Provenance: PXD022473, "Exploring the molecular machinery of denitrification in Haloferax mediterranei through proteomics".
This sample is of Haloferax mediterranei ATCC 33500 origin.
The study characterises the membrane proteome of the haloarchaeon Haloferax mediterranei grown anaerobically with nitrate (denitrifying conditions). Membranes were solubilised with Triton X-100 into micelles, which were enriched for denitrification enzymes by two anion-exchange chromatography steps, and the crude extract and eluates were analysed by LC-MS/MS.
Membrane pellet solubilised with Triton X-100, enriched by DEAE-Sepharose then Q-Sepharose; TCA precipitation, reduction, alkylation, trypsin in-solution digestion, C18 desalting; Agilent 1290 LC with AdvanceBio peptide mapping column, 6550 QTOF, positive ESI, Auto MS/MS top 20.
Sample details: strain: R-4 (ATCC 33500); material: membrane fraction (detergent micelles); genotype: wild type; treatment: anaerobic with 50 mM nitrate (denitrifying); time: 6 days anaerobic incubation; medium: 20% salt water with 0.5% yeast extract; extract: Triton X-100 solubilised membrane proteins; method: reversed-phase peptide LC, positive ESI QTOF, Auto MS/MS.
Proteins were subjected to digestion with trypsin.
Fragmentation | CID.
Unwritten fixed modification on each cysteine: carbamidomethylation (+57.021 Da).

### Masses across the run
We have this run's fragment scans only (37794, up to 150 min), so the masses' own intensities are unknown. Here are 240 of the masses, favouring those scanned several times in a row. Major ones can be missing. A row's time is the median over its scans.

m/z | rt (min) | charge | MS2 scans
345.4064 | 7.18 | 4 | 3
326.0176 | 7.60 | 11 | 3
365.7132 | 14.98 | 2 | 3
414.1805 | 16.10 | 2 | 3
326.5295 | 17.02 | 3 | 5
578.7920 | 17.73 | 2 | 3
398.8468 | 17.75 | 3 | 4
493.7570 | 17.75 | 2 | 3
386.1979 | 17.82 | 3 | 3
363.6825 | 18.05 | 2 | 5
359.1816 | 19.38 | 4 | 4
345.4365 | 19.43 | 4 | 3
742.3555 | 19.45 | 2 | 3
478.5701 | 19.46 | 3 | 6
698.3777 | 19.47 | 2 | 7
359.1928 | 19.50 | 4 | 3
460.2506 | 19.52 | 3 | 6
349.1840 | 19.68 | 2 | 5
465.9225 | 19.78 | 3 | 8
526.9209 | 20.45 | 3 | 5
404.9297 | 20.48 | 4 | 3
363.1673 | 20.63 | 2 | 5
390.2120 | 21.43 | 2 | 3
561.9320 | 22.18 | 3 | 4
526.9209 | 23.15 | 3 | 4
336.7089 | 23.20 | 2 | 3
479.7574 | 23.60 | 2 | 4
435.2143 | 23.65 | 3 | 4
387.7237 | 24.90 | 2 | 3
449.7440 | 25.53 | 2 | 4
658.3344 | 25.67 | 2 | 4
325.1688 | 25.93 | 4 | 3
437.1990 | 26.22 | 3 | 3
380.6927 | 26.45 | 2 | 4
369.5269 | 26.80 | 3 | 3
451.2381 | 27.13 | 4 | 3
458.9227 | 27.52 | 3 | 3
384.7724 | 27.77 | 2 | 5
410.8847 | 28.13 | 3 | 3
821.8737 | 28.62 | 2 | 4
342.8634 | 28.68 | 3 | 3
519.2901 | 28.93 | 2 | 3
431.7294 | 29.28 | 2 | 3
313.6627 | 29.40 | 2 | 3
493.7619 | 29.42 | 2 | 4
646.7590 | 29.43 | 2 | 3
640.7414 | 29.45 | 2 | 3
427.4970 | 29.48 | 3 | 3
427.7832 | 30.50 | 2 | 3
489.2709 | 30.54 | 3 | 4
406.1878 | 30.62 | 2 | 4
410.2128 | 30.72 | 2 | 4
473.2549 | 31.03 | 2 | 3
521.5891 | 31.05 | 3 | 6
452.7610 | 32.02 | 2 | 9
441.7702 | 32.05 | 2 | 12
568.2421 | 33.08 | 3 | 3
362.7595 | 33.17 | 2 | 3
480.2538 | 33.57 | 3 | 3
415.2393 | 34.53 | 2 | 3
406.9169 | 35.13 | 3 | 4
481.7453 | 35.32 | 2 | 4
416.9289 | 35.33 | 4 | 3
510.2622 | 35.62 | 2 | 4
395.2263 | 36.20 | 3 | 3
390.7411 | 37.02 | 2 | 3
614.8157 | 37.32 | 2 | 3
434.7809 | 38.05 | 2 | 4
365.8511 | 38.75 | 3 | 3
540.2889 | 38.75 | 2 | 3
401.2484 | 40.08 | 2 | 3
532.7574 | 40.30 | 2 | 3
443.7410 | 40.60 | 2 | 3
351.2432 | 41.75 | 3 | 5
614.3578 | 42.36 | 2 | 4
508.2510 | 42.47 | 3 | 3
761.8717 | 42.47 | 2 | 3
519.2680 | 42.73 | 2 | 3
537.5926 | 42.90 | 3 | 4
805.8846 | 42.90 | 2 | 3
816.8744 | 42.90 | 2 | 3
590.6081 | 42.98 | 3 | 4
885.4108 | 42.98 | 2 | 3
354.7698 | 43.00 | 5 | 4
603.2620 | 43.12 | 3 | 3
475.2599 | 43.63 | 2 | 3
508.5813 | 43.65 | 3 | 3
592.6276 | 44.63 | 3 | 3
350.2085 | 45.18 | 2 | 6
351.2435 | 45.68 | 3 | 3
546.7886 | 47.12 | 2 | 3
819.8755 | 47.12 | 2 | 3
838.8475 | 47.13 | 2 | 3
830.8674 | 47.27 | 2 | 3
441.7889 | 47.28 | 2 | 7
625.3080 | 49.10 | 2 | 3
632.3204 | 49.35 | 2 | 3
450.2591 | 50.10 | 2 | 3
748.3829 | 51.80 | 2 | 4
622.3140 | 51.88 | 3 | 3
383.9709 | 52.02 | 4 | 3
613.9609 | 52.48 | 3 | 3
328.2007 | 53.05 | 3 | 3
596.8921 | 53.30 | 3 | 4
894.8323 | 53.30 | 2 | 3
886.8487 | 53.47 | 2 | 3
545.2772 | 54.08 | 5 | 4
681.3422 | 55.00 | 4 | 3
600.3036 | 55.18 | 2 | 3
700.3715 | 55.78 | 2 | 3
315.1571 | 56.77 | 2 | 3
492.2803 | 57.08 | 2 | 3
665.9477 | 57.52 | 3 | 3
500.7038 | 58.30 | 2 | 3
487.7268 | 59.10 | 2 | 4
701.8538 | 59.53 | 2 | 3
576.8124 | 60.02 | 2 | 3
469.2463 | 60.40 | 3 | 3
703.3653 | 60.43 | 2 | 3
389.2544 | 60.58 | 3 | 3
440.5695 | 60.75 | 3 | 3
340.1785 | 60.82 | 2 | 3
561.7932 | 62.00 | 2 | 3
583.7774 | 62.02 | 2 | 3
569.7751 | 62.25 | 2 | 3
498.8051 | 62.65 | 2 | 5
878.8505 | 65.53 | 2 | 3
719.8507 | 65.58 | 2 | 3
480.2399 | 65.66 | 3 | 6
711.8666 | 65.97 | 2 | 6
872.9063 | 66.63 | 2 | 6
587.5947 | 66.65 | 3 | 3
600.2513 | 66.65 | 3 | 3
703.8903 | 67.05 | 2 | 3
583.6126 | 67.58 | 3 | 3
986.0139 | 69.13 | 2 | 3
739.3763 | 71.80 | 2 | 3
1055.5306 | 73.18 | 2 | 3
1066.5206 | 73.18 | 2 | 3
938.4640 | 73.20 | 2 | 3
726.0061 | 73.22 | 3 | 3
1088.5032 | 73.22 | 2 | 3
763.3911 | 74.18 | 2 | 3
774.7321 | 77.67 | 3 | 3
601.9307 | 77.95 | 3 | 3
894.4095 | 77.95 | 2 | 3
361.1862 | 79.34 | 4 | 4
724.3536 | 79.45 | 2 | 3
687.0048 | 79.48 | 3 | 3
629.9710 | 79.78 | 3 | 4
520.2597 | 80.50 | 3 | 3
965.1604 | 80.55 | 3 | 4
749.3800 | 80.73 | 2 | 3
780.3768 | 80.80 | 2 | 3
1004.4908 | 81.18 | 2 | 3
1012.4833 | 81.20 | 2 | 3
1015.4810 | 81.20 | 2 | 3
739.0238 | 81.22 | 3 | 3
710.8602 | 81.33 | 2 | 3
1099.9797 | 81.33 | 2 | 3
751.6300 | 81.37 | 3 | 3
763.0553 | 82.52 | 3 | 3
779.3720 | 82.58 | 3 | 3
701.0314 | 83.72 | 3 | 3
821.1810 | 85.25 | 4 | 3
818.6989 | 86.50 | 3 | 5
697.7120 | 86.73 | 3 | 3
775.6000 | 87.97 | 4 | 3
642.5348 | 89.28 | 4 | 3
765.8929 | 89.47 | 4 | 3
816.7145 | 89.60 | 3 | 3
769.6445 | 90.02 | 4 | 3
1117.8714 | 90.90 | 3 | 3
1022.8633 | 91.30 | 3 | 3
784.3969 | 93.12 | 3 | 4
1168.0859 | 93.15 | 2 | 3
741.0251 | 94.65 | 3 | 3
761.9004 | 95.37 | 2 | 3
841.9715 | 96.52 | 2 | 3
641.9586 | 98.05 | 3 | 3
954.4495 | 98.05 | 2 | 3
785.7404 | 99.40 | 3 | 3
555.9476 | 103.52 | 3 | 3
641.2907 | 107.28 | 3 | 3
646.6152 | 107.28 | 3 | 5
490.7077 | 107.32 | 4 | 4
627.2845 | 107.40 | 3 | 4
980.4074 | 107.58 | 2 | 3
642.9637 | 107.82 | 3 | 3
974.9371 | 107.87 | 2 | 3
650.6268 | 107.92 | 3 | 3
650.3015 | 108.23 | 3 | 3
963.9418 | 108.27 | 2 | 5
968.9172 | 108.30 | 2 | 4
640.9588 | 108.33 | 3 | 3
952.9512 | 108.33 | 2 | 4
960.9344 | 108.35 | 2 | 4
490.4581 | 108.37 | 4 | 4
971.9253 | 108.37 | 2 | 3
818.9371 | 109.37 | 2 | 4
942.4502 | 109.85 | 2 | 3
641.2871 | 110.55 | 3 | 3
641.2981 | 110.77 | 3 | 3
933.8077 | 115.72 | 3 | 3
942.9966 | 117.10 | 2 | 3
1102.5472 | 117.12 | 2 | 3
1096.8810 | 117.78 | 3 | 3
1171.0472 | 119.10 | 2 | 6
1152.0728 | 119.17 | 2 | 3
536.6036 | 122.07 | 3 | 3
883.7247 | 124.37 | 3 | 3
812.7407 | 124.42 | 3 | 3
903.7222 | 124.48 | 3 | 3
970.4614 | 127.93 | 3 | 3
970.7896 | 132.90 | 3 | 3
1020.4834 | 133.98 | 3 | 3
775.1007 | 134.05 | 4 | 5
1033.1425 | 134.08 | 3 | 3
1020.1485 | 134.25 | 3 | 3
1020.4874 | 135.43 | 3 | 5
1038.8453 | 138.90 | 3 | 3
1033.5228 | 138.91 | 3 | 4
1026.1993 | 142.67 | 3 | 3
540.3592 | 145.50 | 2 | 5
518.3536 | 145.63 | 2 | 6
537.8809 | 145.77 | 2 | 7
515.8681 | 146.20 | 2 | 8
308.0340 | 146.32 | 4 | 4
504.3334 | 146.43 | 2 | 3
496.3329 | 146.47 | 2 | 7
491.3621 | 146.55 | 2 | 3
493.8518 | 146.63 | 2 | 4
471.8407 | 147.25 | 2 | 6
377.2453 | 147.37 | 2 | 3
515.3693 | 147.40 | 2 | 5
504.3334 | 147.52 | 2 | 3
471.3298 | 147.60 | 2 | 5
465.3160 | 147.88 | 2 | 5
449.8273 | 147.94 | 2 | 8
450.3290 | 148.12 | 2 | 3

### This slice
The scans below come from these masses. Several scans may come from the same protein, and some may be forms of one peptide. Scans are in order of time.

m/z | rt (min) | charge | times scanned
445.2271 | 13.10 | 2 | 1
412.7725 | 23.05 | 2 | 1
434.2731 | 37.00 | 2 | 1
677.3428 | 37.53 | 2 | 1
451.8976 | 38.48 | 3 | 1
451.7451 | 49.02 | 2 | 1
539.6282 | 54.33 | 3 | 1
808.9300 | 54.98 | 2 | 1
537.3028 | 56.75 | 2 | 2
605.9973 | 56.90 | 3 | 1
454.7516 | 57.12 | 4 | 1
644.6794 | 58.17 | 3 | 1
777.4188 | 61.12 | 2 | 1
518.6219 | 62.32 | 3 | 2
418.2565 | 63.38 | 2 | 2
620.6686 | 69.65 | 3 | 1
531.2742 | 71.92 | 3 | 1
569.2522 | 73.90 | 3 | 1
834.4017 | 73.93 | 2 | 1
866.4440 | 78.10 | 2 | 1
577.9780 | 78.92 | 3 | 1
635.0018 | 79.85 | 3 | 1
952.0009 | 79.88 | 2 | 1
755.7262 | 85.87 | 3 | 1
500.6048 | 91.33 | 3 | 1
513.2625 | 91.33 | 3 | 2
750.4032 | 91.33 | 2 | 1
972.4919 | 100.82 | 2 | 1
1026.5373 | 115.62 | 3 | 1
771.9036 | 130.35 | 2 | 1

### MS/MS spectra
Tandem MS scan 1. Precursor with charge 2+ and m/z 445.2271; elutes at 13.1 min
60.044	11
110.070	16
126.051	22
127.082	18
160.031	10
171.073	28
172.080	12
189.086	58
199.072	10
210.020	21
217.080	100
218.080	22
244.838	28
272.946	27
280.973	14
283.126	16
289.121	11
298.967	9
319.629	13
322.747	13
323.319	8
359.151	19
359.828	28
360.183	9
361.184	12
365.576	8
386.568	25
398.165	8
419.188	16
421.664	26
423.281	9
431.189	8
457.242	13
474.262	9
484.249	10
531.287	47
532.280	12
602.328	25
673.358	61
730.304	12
Peptide matches:
1. SEAAGIEGR 0.99
Protein: Thermosome subunit (E6P09_06720, A0A4P8P7U9)
Peak annotations: y3 361.18, y4 474.26, y5 531.29, y6 602.33, y7 673.36, b2 217.08, b4 359.15, y4-NH3 457.24, b2-H2O 199.07, b5-H2O 398.17, a1 60.04, a2 189.09

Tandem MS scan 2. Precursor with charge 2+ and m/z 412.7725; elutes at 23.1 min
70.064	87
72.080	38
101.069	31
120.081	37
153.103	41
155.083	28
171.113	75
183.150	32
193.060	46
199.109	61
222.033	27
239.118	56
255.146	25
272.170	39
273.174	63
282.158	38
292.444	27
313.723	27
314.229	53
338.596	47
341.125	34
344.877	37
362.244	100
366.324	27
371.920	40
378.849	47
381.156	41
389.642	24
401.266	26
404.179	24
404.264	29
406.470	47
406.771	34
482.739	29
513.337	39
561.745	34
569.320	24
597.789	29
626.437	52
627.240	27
Peptide matches:
1. TPLLKPR 0.90
Protein: YIP1 family protein (HFX_0630, I3R294)
Peak annotations: y2 272.17, y5 626.44, y5^2 313.72, y6^2 362.24, b2 199.11, y2-NH3 255.15, a2 171.11, precursor-NH3^2 404.26, P immonium 70.06

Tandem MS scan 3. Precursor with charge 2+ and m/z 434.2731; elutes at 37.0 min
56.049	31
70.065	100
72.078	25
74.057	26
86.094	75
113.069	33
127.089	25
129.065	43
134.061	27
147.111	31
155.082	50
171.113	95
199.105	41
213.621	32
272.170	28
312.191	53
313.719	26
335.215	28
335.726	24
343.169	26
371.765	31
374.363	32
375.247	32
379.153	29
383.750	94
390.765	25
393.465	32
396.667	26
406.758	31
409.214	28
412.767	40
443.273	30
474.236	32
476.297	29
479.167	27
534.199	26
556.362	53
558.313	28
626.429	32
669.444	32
Compared with scan 2, the neutral mass is about 43.00 Da heavier. Recurring here: scan 2's b2 and y2. Shifted by that mass, divided by the ion's charge: that scan's y5 to 669.44, y6^2 to 383.75.
Peptide matches:
1. TPLLK(carb)PR 0.90
Protein: YIP1 family protein (HFX_0630, I3R294)
Peak annotations: y2 272.17, y3 443.27, y4 556.36, y5 669.44, y6^2 383.75, b2 199.11, b3 312.19, a2 171.11, P immonium 70.07, L/I immonium 86.09

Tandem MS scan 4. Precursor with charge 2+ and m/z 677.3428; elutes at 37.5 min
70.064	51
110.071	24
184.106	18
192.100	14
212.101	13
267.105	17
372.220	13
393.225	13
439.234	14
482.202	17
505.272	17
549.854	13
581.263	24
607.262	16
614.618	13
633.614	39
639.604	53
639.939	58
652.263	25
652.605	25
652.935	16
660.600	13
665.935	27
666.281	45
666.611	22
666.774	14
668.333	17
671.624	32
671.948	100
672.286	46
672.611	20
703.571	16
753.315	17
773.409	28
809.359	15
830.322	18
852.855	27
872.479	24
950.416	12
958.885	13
Peptide matches:
1. GGTEHVINELER 0.90
Protein: Thermosome subunit (E6P09_06720, A0A4P8P7U9)
Peak annotations: y6 773.41, y7 872.48, y8^2 505.27, b6 581.26, precursor-H2O^2 668.33, H immonium 110.07

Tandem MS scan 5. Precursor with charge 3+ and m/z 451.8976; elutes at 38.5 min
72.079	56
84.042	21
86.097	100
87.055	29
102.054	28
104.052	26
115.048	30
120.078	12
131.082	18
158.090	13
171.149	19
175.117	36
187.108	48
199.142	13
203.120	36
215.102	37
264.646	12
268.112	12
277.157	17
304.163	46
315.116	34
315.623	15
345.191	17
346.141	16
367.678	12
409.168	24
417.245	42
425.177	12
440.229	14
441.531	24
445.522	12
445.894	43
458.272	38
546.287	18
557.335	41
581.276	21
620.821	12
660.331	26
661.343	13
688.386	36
Peptide matches:
1. GGTEHVINELER 0.99
Protein: Thermosome subunit (E6P09_06720, A0A4P8P7U9)
Peak annotations: y1 175.12, y2 304.16, y3 417.25, y4 546.29, y5 660.33, b6 581.28, y1-NH3 158.09, y4-H2O^2 264.65, a2 87.06, precursor-H2O^3 445.89, int. GTEH 425.18, V immonium 72.08, L/I immonium 86.10, E immonium 102.05

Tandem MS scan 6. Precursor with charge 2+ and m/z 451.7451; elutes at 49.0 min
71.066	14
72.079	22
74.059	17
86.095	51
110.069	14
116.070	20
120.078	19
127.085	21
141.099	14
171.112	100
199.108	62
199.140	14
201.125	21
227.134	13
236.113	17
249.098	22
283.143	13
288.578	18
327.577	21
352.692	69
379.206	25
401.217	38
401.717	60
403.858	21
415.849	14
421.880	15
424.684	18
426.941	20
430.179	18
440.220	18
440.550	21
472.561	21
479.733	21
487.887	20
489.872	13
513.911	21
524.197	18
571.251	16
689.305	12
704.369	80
Peptide matches:
1. TPPLDFGR 0.80
Protein: YIP1 family protein (HFX_0630, I3R294), if the peptide is right
Peak annotations: y3 379.21, y6 704.37, y6^2 352.69, y7^2 401.22, b2 199.11, a1 74.06, a2 171.11, L/I immonium 86.10, F immonium 120.08

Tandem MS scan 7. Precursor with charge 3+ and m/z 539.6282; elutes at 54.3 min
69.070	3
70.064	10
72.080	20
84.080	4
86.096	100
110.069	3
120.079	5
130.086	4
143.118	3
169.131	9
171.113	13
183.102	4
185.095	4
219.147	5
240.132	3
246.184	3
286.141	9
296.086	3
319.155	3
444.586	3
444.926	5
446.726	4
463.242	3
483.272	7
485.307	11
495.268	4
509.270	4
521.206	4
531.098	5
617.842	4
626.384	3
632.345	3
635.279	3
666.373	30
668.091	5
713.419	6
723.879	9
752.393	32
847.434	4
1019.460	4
Peptide matches:
1. IGDPVEHGVIDPAAVK 0.99
Protein: Thermosome subunit (E6P09_06720, A0A4P8P7U9)
Peak annotations: y2 246.18, y5 485.31, y7 713.42, y12^2 617.84, y13^2 666.37, y14^2 723.88, y15^2 752.39, b2 171.11, b3 286.14, b10^2 509.27, y1-NH3 130.09, y10-NH3^2 495.27, a2 143.12, int. PAA 240.13, P immonium 70.06, V immonium 72.08, K-NH3 immonium 84.08, L/I immonium 86.10, H immonium 110.07

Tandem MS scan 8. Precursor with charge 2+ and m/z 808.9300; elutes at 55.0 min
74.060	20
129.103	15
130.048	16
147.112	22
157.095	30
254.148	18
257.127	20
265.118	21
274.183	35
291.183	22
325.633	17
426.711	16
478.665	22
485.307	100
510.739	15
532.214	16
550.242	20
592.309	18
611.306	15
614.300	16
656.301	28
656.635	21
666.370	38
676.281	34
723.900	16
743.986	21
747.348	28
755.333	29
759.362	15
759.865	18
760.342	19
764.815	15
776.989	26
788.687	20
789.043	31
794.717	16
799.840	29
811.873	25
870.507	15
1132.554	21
Peptide matches:
1. IGDPVEHGVIDPAAVK 0.90
Protein: Thermosome subunit (E6P09_06720, A0A4P8P7U9)
Peak annotations: y1 147.11, y5 485.31, y13^2 666.37, b6 611.31, b11 1132.55, y1-H2O 129.10

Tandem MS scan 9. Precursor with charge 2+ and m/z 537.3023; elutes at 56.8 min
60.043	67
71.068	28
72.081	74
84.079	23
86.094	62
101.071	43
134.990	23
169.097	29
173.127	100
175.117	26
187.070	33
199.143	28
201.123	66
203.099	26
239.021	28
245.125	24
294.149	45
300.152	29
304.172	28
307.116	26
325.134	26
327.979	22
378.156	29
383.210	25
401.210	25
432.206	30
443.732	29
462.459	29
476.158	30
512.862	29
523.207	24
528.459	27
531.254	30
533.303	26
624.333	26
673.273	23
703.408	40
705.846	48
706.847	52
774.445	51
Peptide matches:
1. EGIAGIISTGR 0.99
Protein: Thermosome subunit (E6P09_06720, A0A4P8P7U9)
Peak annotations: y1 175.12, y5 533.30, y7 703.41, y8 774.45, b2 187.07, b3 300.15, S immonium 60.04, L/I immonium 86.09

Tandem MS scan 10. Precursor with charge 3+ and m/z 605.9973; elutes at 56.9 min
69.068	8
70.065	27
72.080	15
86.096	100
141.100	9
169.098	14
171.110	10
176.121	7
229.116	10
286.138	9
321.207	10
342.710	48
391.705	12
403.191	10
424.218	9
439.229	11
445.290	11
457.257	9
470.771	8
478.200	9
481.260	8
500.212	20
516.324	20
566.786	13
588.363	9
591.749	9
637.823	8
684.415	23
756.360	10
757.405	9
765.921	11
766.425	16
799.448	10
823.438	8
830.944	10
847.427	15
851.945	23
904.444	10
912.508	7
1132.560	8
Relative to scan 7, the neutral mass is about 199.11 Da heavier. Shared peaks include that scan's b2 and b3. Moved by the same mass, divided by the ion's charge: that scan's y2 to 445.29 (y3 here), y5 to 684.42 (y6 here), y13^2 to 765.92 (y14^2 here), y14^2 to 823.44 (y15^2 here), y15^2 to 851.95 (y16^2 here).
Peptide matches:
1. IGDPVEHGVIDPAAVK(carb)R 0.90
Protein: Thermosome subunit (E6P09_06720, A0A4P8P7U9)
Peak annotations: y3 445.29, y4 516.32, y6 684.42, y6^2 342.71, y7 799.45, y14^2 765.92, y15^2 823.44, y16^2 851.95, b2 171.11, b3 286.14, b8^2 403.19, b9 904.44, b11 1132.56, b11^2 566.79, y7-NH3^2 391.71, y14-NH3^2 757.41, int. PA-CO 141.10, int. PA 169.10, int. VE 229.12, P immonium 70.07, V immonium 72.08, L/I immonium 86.10, y14^2+i 766.43

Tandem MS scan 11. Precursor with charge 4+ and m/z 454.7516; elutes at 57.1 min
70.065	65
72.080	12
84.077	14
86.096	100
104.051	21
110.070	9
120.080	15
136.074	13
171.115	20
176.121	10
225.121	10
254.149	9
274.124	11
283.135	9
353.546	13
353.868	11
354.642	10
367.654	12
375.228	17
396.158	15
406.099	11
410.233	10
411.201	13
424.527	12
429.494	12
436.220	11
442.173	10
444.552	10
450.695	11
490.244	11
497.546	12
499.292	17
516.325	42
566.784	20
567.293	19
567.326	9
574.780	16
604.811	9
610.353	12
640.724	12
Peptide matches: no reliable match

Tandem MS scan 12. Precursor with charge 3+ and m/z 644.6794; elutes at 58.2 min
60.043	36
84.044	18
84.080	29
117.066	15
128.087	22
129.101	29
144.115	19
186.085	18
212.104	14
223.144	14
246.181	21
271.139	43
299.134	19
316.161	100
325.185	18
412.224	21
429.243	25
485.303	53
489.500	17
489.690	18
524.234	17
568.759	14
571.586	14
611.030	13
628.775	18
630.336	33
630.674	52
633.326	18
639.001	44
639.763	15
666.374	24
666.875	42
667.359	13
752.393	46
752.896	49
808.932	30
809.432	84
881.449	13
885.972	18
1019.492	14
Peptide matches:
1. SGK(carb)IGDPVEHGVIDPAAVK 0.35
Protein: Thermosome subunit (E6P09_06720, A0A4P8P7U9), if the peptide is right
Peak annotations: y2 246.18, y5 485.30, y13^2 666.37, y15^2 752.39, y16^2 808.93, b3 316.16, b4 429.24, y1-H2O 129.10, y17-NH3^2 885.97, b3-NH3 299.13, b4-NH3 412.22, a2 117.07, precursor-NH3^3 639.00, S immonium 60.04, E-H2O immonium 84.04, K-NH3 immonium 84.08, y15^2+i 752.90

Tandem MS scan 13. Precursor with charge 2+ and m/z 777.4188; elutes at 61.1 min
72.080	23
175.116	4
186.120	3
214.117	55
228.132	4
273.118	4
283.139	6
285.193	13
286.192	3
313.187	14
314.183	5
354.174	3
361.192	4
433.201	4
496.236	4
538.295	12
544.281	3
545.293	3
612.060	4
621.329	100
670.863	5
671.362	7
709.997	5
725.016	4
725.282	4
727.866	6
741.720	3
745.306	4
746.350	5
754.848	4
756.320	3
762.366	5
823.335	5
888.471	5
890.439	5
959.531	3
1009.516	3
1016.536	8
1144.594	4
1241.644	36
Peptide matches:
1. GGVVPGAGATEIAIADR 0.99
Protein: Thermosome subunit (E6P09_06720, A0A4P8P7U9)
Peak annotations: y1 175.12, y8 888.47, y9 959.53, y10 1016.54, y11^2 544.28, y12 1144.59, y13 1241.64, y13^2 621.33, y14^2 670.86, b3 214.12, b4 313.19, b7 538.30, b12 1009.52, y2-NH3 273.12, a4 285.19, int. PGAG 283.14, int. PGAGA 354.17, V immonium 72.08, y14^2+i 671.36

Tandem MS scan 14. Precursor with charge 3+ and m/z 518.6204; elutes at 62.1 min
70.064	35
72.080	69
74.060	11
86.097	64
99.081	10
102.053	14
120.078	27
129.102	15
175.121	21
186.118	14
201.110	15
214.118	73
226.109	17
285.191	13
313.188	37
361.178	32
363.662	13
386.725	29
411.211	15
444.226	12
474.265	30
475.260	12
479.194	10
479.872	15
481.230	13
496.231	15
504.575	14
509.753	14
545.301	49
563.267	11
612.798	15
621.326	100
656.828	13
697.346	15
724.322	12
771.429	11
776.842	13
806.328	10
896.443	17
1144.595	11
Same neutral mass as scan 13, in a different charge state. Shared peaks include that scan's b3, b4, y1, y12 and y13^2.
Peptide matches:
1. GGVVPGAGATEIAIADR 0.90
Protein: Thermosome subunit (E6P09_06720, A0A4P8P7U9)
Peak annotations: y1 175.12, y3 361.18, y4 474.27, y5 545.30, y12 1144.60, y13^2 621.33, b3 214.12, b4 313.19, b11 896.44, a4 285.19, P immonium 70.06, V immonium 72.08, T immonium 74.06, L/I immonium 86.10

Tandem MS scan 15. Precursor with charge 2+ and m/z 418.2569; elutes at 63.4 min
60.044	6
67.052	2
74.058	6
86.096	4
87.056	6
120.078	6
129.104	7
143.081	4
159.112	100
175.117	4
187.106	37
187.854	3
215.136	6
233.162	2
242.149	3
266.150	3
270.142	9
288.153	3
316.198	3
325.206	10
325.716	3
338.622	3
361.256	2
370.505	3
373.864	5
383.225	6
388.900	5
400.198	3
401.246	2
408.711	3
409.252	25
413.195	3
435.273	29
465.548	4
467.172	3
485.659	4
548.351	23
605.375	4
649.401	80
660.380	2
Peptide matches:
1. SVTLFLR 0.95
Protein: Thermosome subunit (E6P09_06720, A0A4P8P7U9)
Peak annotations: y1 175.12, y3 435.27, y4 548.35, y5 649.40, y5^2 325.21, b2 187.11, b3 288.15, b4 401.25, y5-H2O^2 316.20, b3-H2O 270.14, b4-H2O 383.23, a1 60.04, a2 159.11, precursor-H2O^2 409.25, int. TL 215.14, L/I immonium 86.10, F immonium 120.08

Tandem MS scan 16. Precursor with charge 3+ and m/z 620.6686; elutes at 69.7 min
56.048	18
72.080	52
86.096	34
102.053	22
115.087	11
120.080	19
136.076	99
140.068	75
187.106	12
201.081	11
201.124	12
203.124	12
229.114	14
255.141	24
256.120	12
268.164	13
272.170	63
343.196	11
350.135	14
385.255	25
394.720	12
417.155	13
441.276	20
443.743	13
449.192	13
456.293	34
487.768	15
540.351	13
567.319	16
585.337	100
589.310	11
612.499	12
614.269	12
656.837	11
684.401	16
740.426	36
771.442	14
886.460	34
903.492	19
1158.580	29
Peptide matches:
1. KQLAVEAYADSVEALPR 0.99
Protein: Thermosome subunit (E6P09_06720, A0A4P8P7U9)
Peak annotations: y2 272.17, y3 385.26, y4 456.29, y5 585.34, y6 684.40, y7 771.44, y8 886.46, y8^2 443.74, b4 441.28, b5 540.35, b7 740.43, b8 903.49, b9^2 487.77, y2-NH3 255.14, y5-H2O 567.32, b2-H2O^2 120.08, b11-H2O 1158.58, int. SV 187.11, int. YAD 350.14, V immonium 72.08, L/I immonium 86.10, Y immonium 136.08

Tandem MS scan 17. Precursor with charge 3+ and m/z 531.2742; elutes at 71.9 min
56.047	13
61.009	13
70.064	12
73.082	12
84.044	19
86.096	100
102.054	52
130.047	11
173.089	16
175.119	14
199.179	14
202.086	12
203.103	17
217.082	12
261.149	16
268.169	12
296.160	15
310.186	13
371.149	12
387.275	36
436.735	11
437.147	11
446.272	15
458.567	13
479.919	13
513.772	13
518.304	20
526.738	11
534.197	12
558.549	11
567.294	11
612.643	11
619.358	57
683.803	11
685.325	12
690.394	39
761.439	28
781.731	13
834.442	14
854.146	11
Peptide matches:
1. EAIESATEAATMIVR 0.90
Protein: Thermosome subunit (E6P09_06720, A0A4P8P7U9)
Peak annotations: y1 175.12, y3 387.28, y4 518.30, y5 619.36, y5^2 310.19, y6 690.39, y7 761.44, y8-H2O^2 436.74, b3-H2O 296.16, a1 102.05, a2 173.09, int. ES 217.08, E-H2O immonium 84.04, L/I immonium 86.10

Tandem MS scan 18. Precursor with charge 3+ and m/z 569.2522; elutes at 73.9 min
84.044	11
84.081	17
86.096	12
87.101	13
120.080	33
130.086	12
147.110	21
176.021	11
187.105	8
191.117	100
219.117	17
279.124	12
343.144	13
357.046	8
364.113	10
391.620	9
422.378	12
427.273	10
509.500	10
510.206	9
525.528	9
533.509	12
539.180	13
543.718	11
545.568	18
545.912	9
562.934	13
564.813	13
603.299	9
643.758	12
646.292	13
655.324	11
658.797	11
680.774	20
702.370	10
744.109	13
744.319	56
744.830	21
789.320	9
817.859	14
Peptide matches:
1. AFGDDELAFVEGGAAAK with a calcium ion in place of two protons (+37.947 Da) (unlocalised) 0.35
Protein: Thermosome subunit (E6P09_06720, A0A4P8P7U9), if the peptide is right
Peak annotations: y7 603.30, y8 702.37, y15^2 744.32, y16^2 817.86, y16^3 545.57, b2 219.12, y1-NH3 130.09, a2 191.12, E-H2O immonium 84.04, K-NH3 immonium 84.08, L/I immonium 86.10, F immonium 120.08

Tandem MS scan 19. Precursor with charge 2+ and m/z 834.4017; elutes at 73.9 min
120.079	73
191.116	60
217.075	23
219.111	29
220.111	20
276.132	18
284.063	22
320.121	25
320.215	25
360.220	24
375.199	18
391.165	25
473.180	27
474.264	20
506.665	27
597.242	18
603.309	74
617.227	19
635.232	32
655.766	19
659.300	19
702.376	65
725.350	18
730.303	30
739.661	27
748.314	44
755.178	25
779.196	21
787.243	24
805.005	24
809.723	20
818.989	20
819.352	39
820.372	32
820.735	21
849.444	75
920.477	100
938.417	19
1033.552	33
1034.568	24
Peptide matches:
1. AFGDDELAFVEGGAAAK 0.99
Protein: Thermosome subunit (E6P09_06720, A0A4P8P7U9)
Peak annotations: y4 360.22, y6 474.26, y7 603.31, y8 702.38, y9 849.44, y10 920.48, y11 1033.55, y15^2 725.35, b2 219.11, b3 276.13, b4 391.17, b6 635.23, b7 748.31, b8 819.35, b6-H2O 617.23, b7-H2O 730.30, a2 191.12, int. FGD 320.12, F immonium 120.08

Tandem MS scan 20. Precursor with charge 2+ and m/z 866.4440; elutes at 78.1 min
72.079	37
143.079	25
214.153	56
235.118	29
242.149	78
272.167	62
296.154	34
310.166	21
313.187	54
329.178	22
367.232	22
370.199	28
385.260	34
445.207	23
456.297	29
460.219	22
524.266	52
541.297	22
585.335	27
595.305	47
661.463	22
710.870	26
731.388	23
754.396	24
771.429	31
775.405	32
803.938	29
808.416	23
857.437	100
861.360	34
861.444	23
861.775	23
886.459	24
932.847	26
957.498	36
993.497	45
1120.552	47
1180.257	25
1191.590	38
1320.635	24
Against scan 16, the neutral mass is about 128.11 Da lighter. Shared peaks include scan 16's y2, y3, y4, y5, y7 and y8.
Peptide matches:
1. QLAVEAYADSVEALPR 0.90
Protein: Thermosome subunit (E6P09_06720, A0A4P8P7U9)
Peak annotations: y2 272.17, y3 385.26, y4 456.30, y5 585.34, y7 771.43, y8 886.46, y9 957.50, y10 1120.55, y11 1191.59, y12 1320.64, b2 242.15, b3 313.19, b5 541.30, b7 775.41, y7-NH3 754.40, b5-NH3 524.27, b6-NH3 595.31, a2 214.15, precursor-H2O^2 857.44, V immonium 72.08

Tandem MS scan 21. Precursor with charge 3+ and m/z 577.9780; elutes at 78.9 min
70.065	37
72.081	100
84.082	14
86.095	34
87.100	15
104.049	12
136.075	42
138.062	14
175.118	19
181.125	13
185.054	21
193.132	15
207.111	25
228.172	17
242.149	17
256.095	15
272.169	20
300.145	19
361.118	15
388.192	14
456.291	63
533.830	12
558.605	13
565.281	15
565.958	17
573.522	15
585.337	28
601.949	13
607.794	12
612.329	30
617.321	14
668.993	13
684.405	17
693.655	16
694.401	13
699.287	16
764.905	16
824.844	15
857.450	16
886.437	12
The same neutral mass as scan 20, in a different charge state. The peaks in common include that scan's b2, y2, y4 and y5.
Peptide matches:
1. QLAVEAYADSVEALPR 0.90
Protein: Thermosome subunit (E6P09_06720, A0A4P8P7U9)
Peak annotations: y1 175.12, y2 272.17, y3^2 193.13, y4 456.29, y5 585.34, y6 684.41, b2 242.15, b6 612.33, P immonium 70.07, V immonium 72.08, L/I immonium 86.10, Y immonium 136.08

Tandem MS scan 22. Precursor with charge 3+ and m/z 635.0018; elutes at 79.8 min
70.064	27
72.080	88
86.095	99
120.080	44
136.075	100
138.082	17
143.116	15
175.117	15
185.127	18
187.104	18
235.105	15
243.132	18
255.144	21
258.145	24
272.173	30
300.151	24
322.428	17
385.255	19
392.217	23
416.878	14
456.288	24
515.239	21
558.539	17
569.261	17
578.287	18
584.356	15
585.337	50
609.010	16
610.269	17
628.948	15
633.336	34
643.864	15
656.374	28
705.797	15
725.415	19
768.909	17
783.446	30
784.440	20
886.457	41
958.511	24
Peptide matches:
1. K(carb)QLAVEAYADSVEALPR 0.35
Protein: Thermosome subunit (E6P09_06720, A0A4P8P7U9), if the peptide is right
Peak annotations: y1 175.12, y2 272.17, y3 385.26, y4 456.29, y5 585.34, y8 886.46, b7 783.45, b7^2 392.22, y2-NH3 255.14, int. LA 185.13, int. AY 235.11, P immonium 70.06, V immonium 72.08, L/I immonium 86.10, Y immonium 136.08

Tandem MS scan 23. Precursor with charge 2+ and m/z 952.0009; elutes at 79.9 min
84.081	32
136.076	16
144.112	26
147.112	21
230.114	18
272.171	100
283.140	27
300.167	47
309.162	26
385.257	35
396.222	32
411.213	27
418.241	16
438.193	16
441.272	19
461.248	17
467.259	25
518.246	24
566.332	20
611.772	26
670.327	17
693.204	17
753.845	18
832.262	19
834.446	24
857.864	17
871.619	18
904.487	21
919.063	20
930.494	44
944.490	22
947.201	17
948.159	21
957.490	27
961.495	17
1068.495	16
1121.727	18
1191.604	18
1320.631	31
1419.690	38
Peptide matches:
1. K(carb)QLAVEAYADSVEALPR 0.40
Protein: Thermosome subunit (E6P09_06720, A0A4P8P7U9), if the peptide is right
Peak annotations: y2 272.17, y3 385.26, y9 957.49, y11 1191.60, y12 1320.63, y13 1419.69, b2 300.17, b2-NH3 283.14, b3-NH3 396.22, b4-NH3 467.26, b5-NH3 566.33, a1 144.11, Y immonium 136.08

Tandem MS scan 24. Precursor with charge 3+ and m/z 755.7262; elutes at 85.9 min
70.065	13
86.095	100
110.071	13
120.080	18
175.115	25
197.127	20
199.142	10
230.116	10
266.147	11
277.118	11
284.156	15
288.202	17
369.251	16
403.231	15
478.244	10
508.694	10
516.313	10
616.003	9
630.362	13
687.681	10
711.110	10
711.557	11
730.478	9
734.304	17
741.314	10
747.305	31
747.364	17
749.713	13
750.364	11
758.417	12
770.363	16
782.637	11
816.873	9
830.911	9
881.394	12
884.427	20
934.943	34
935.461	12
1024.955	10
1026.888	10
Peptide matches:
1. (+26)-LGSLTDIEDSDLGHVDAVNIR 0.35
Protein: Thermosome subunit (E6P09_06720, A0A4P8P7U9), if the peptide is right
Peak annotations: y1 175.12, y2 288.20, y14^2 770.36, y16^2 884.43, y17^2 934.94, b2 197.13, b3 284.16, b3-H2O 266.15, precursor-H2O^3 749.71, L/I immonium 86.10, H immonium 110.07

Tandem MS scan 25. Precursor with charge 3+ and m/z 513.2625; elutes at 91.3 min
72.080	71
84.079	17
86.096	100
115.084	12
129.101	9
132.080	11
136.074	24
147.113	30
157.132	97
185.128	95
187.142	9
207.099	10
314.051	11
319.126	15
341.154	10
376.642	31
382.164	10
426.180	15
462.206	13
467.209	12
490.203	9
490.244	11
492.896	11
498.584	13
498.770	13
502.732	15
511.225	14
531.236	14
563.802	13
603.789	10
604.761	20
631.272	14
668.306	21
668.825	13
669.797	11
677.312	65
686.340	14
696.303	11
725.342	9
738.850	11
Peptide matches: no reliable match

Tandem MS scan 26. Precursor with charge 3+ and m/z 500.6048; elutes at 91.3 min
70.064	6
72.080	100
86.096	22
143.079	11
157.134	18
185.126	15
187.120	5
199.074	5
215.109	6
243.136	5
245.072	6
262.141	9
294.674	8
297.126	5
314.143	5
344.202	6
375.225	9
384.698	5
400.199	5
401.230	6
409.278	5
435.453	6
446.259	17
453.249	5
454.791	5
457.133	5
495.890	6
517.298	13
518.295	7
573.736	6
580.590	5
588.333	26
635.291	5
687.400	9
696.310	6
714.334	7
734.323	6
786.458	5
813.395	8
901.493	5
Peptide matches:
1. AIEDAVDVVAAAIDK 0.99
Protein: Thermosome subunit (E6P09_06720, A0A4P8P7U9)
Peak annotations: y2 262.14, y3 375.23, y4 446.26, y5 517.30, y6 588.33, y6^2 294.67, y7 687.40, y7^2 344.20, y8 786.46, y9 901.49, b2 185.13, b7 714.33, b8 813.40, b7-H2O 696.31, a2 157.13, V immonium 72.08, L/I immonium 86.10

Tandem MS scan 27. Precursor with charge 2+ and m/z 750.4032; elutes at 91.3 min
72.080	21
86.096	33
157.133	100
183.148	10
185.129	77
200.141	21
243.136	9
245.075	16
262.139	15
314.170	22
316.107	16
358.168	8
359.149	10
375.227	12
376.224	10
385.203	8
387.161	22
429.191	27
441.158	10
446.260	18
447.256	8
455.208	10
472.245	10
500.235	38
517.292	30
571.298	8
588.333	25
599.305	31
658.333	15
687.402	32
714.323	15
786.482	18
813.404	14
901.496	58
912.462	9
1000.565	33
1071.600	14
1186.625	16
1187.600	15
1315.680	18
The same neutral mass as scan 26, at another charge and at about the same time. Shared peaks include scan 26's b8, y2, y3, y4, y5, y6, y7 and y9.
Peptide matches:
1. AIEDAVDVVAAAIDK 0.99
Protein: Thermosome subunit (E6P09_06720, A0A4P8P7U9)
Peak annotations: y2 262.14, y3 375.23, y4 446.26, y5 517.29, y6 588.33, y7 687.40, y8 786.48, y9 901.50, y10 1000.57, y11 1071.60, y12 1186.63, y13 1315.68, y13^2 658.33, b2 185.13, b3 314.17, b4 429.19, b5 500.24, b6 599.31, b7 714.32, b8 813.40, b9 912.46, y6-NH3 571.30, a2 157.13, int. ED 245.08, V immonium 72.08, L/I immonium 86.10

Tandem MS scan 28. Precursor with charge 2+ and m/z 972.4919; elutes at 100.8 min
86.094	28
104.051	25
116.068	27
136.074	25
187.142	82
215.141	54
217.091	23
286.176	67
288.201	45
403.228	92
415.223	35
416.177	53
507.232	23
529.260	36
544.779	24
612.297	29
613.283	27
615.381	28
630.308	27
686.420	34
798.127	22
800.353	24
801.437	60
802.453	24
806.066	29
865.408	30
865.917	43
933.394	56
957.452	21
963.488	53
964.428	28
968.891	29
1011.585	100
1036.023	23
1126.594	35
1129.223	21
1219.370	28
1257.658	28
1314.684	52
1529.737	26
Peptide matches:
1. TLAENTGMDPIDALVDLR 0.99
Protein: Thermosome subunit (E6P09_06720, A0A4P8P7U9)
Peak annotations: y2 288.20, y3 403.23, y5 615.38, y6 686.42, y7 801.44, y9 1011.59, y10 1126.59, y11 1257.66, y12 1314.68, y14 1529.74, b2 215.14, b3 286.18, b4 415.22, b5 529.26, b6 630.31, b9 933.39, b6-H2O 612.30, b6-NH3 613.28, b8-H2O 800.35, a2 187.14, precursor-H2O^2 963.49, int. AENT 416.18, L/I immonium 86.09, M immonium 104.05

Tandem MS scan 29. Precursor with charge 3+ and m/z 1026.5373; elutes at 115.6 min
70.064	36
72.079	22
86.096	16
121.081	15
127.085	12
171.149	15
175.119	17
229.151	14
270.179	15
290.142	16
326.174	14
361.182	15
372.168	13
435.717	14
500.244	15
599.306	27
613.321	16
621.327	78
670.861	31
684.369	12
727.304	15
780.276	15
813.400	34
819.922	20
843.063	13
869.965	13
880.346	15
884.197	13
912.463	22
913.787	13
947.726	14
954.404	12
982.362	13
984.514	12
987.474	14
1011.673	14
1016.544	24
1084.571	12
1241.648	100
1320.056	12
Peptide matches: no confident match

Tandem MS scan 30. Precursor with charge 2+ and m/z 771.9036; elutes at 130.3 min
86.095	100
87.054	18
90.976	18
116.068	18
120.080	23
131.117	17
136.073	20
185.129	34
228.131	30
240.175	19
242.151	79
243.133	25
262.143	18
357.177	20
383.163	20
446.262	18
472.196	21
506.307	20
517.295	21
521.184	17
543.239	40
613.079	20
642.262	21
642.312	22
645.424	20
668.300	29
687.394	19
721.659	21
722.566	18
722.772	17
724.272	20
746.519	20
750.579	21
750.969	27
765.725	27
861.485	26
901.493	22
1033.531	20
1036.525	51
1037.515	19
Compared with scan 26, the neutral mass is about 43.00 Da heavier. Shared peaks include scan 26's y2, y4, y5, y7 and y9. Moved by the same mass: that scan's b2 to 228.13.
Peptide matches:
1. (carb)-AIEDAVDVVAAAIDK 0.90
Protein: Thermosome subunit (E6P09_06720, A0A4P8P7U9)
Peak annotations: y2 262.14, y4 446.26, y5 517.30, y7 687.39, y9 901.49, b2 228.13, b3 357.18, b4 472.20, b5 543.24, b6 642.31, a1 87.05, int. VAA 242.15, L/I immonium 86.10

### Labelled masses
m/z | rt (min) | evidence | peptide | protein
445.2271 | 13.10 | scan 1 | SEAAGIEGR | Thermosome subunit (A0A4P8P7U9)
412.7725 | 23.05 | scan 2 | TPLLKPR | YIP1 family protein (I3R294)
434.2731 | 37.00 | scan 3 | TPLLK(carb)PR | YIP1 family protein (I3R294)
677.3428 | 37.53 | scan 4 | GGTEHVINELER | Thermosome subunit (A0A4P8P7U9)
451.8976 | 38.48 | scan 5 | GGTEHVINELER | Thermosome subunit (A0A4P8P7U9)
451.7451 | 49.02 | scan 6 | TPPLDFGR (uncertain) | YIP1 family protein (I3R294), if the peptide is right
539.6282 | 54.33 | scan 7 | IGDPVEHGVIDPAAVK | Thermosome subunit (A0A4P8P7U9)
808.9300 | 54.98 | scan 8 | IGDPVEHGVIDPAAVK | Thermosome subunit (A0A4P8P7U9)
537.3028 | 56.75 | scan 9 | EGIAGIISTGR | Thermosome subunit (A0A4P8P7U9)
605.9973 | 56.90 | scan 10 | IGDPVEHGVIDPAAVK(carb)R | Thermosome subunit (A0A4P8P7U9)
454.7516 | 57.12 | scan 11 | unassigned | -
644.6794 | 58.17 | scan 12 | SGK(carb)IGDPVEHGVIDPAAVK (only a guess) | Thermosome subunit (A0A4P8P7U9), if the peptide is right
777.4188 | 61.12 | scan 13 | GGVVPGAGATEIAIADR | Thermosome subunit (A0A4P8P7U9)
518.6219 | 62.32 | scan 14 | GGVVPGAGATEIAIADR | Thermosome subunit (A0A4P8P7U9)
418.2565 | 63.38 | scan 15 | SVTLFLR | Thermosome subunit (A0A4P8P7U9)
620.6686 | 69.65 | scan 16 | KQLAVEAYADSVEALPR | Thermosome subunit (A0A4P8P7U9)
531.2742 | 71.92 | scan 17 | EAIESATEAATMIVR | Thermosome subunit (A0A4P8P7U9)
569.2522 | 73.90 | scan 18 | AFGDDELAFVEGGAAAK + a calcium ion in place of two protons (+37.947 Da) (site open) (only a guess) | Thermosome subunit (A0A4P8P7U9), if the peptide is right
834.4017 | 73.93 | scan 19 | AFGDDELAFVEGGAAAK | Thermosome subunit (A0A4P8P7U9)
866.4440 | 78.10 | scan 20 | QLAVEAYADSVEALPR | Thermosome subunit (A0A4P8P7U9)
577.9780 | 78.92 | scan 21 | QLAVEAYADSVEALPR | Thermosome subunit (A0A4P8P7U9)
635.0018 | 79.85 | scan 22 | K(carb)QLAVEAYADSVEALPR (only a guess) | Thermosome subunit (A0A4P8P7U9), if the peptide is right
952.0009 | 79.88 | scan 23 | K(carb)QLAVEAYADSVEALPR (only a guess) | Thermosome subunit (A0A4P8P7U9), if the peptide is right
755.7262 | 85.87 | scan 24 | (+26)-LGSLTDIEDSDLGHVDAVNIR (only a guess) | Thermosome subunit (A0A4P8P7U9), if the peptide is right
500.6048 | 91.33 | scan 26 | AIEDAVDVVAAAIDK | Thermosome subunit (A0A4P8P7U9)
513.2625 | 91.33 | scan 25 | unassigned | -
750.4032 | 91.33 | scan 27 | AIEDAVDVVAAAIDK | Thermosome subunit (A0A4P8P7U9)
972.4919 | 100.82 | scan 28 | TLAENTGMDPIDALVDLR | Thermosome subunit (A0A4P8P7U9)
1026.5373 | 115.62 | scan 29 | unassigned | -
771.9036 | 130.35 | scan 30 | (carb)-AIEDAVDVVAAAIDK | Thermosome subunit (A0A4P8P7U9)

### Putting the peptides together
- Scans 1, 4, 5, 7, 8, 9, 10, 13, 14, 15, 16, 17, 19, 20, 21, 26, 27, 28 and 30: 13 peptides of Thermosome subunit (E6P09_06720, A0A4P8P7U9). These scans cover residues 348-415, 418-461, 467-477 and 481-512 of its 520 residues. Scans 12, 18, 22, 23 and 24 may belong here too.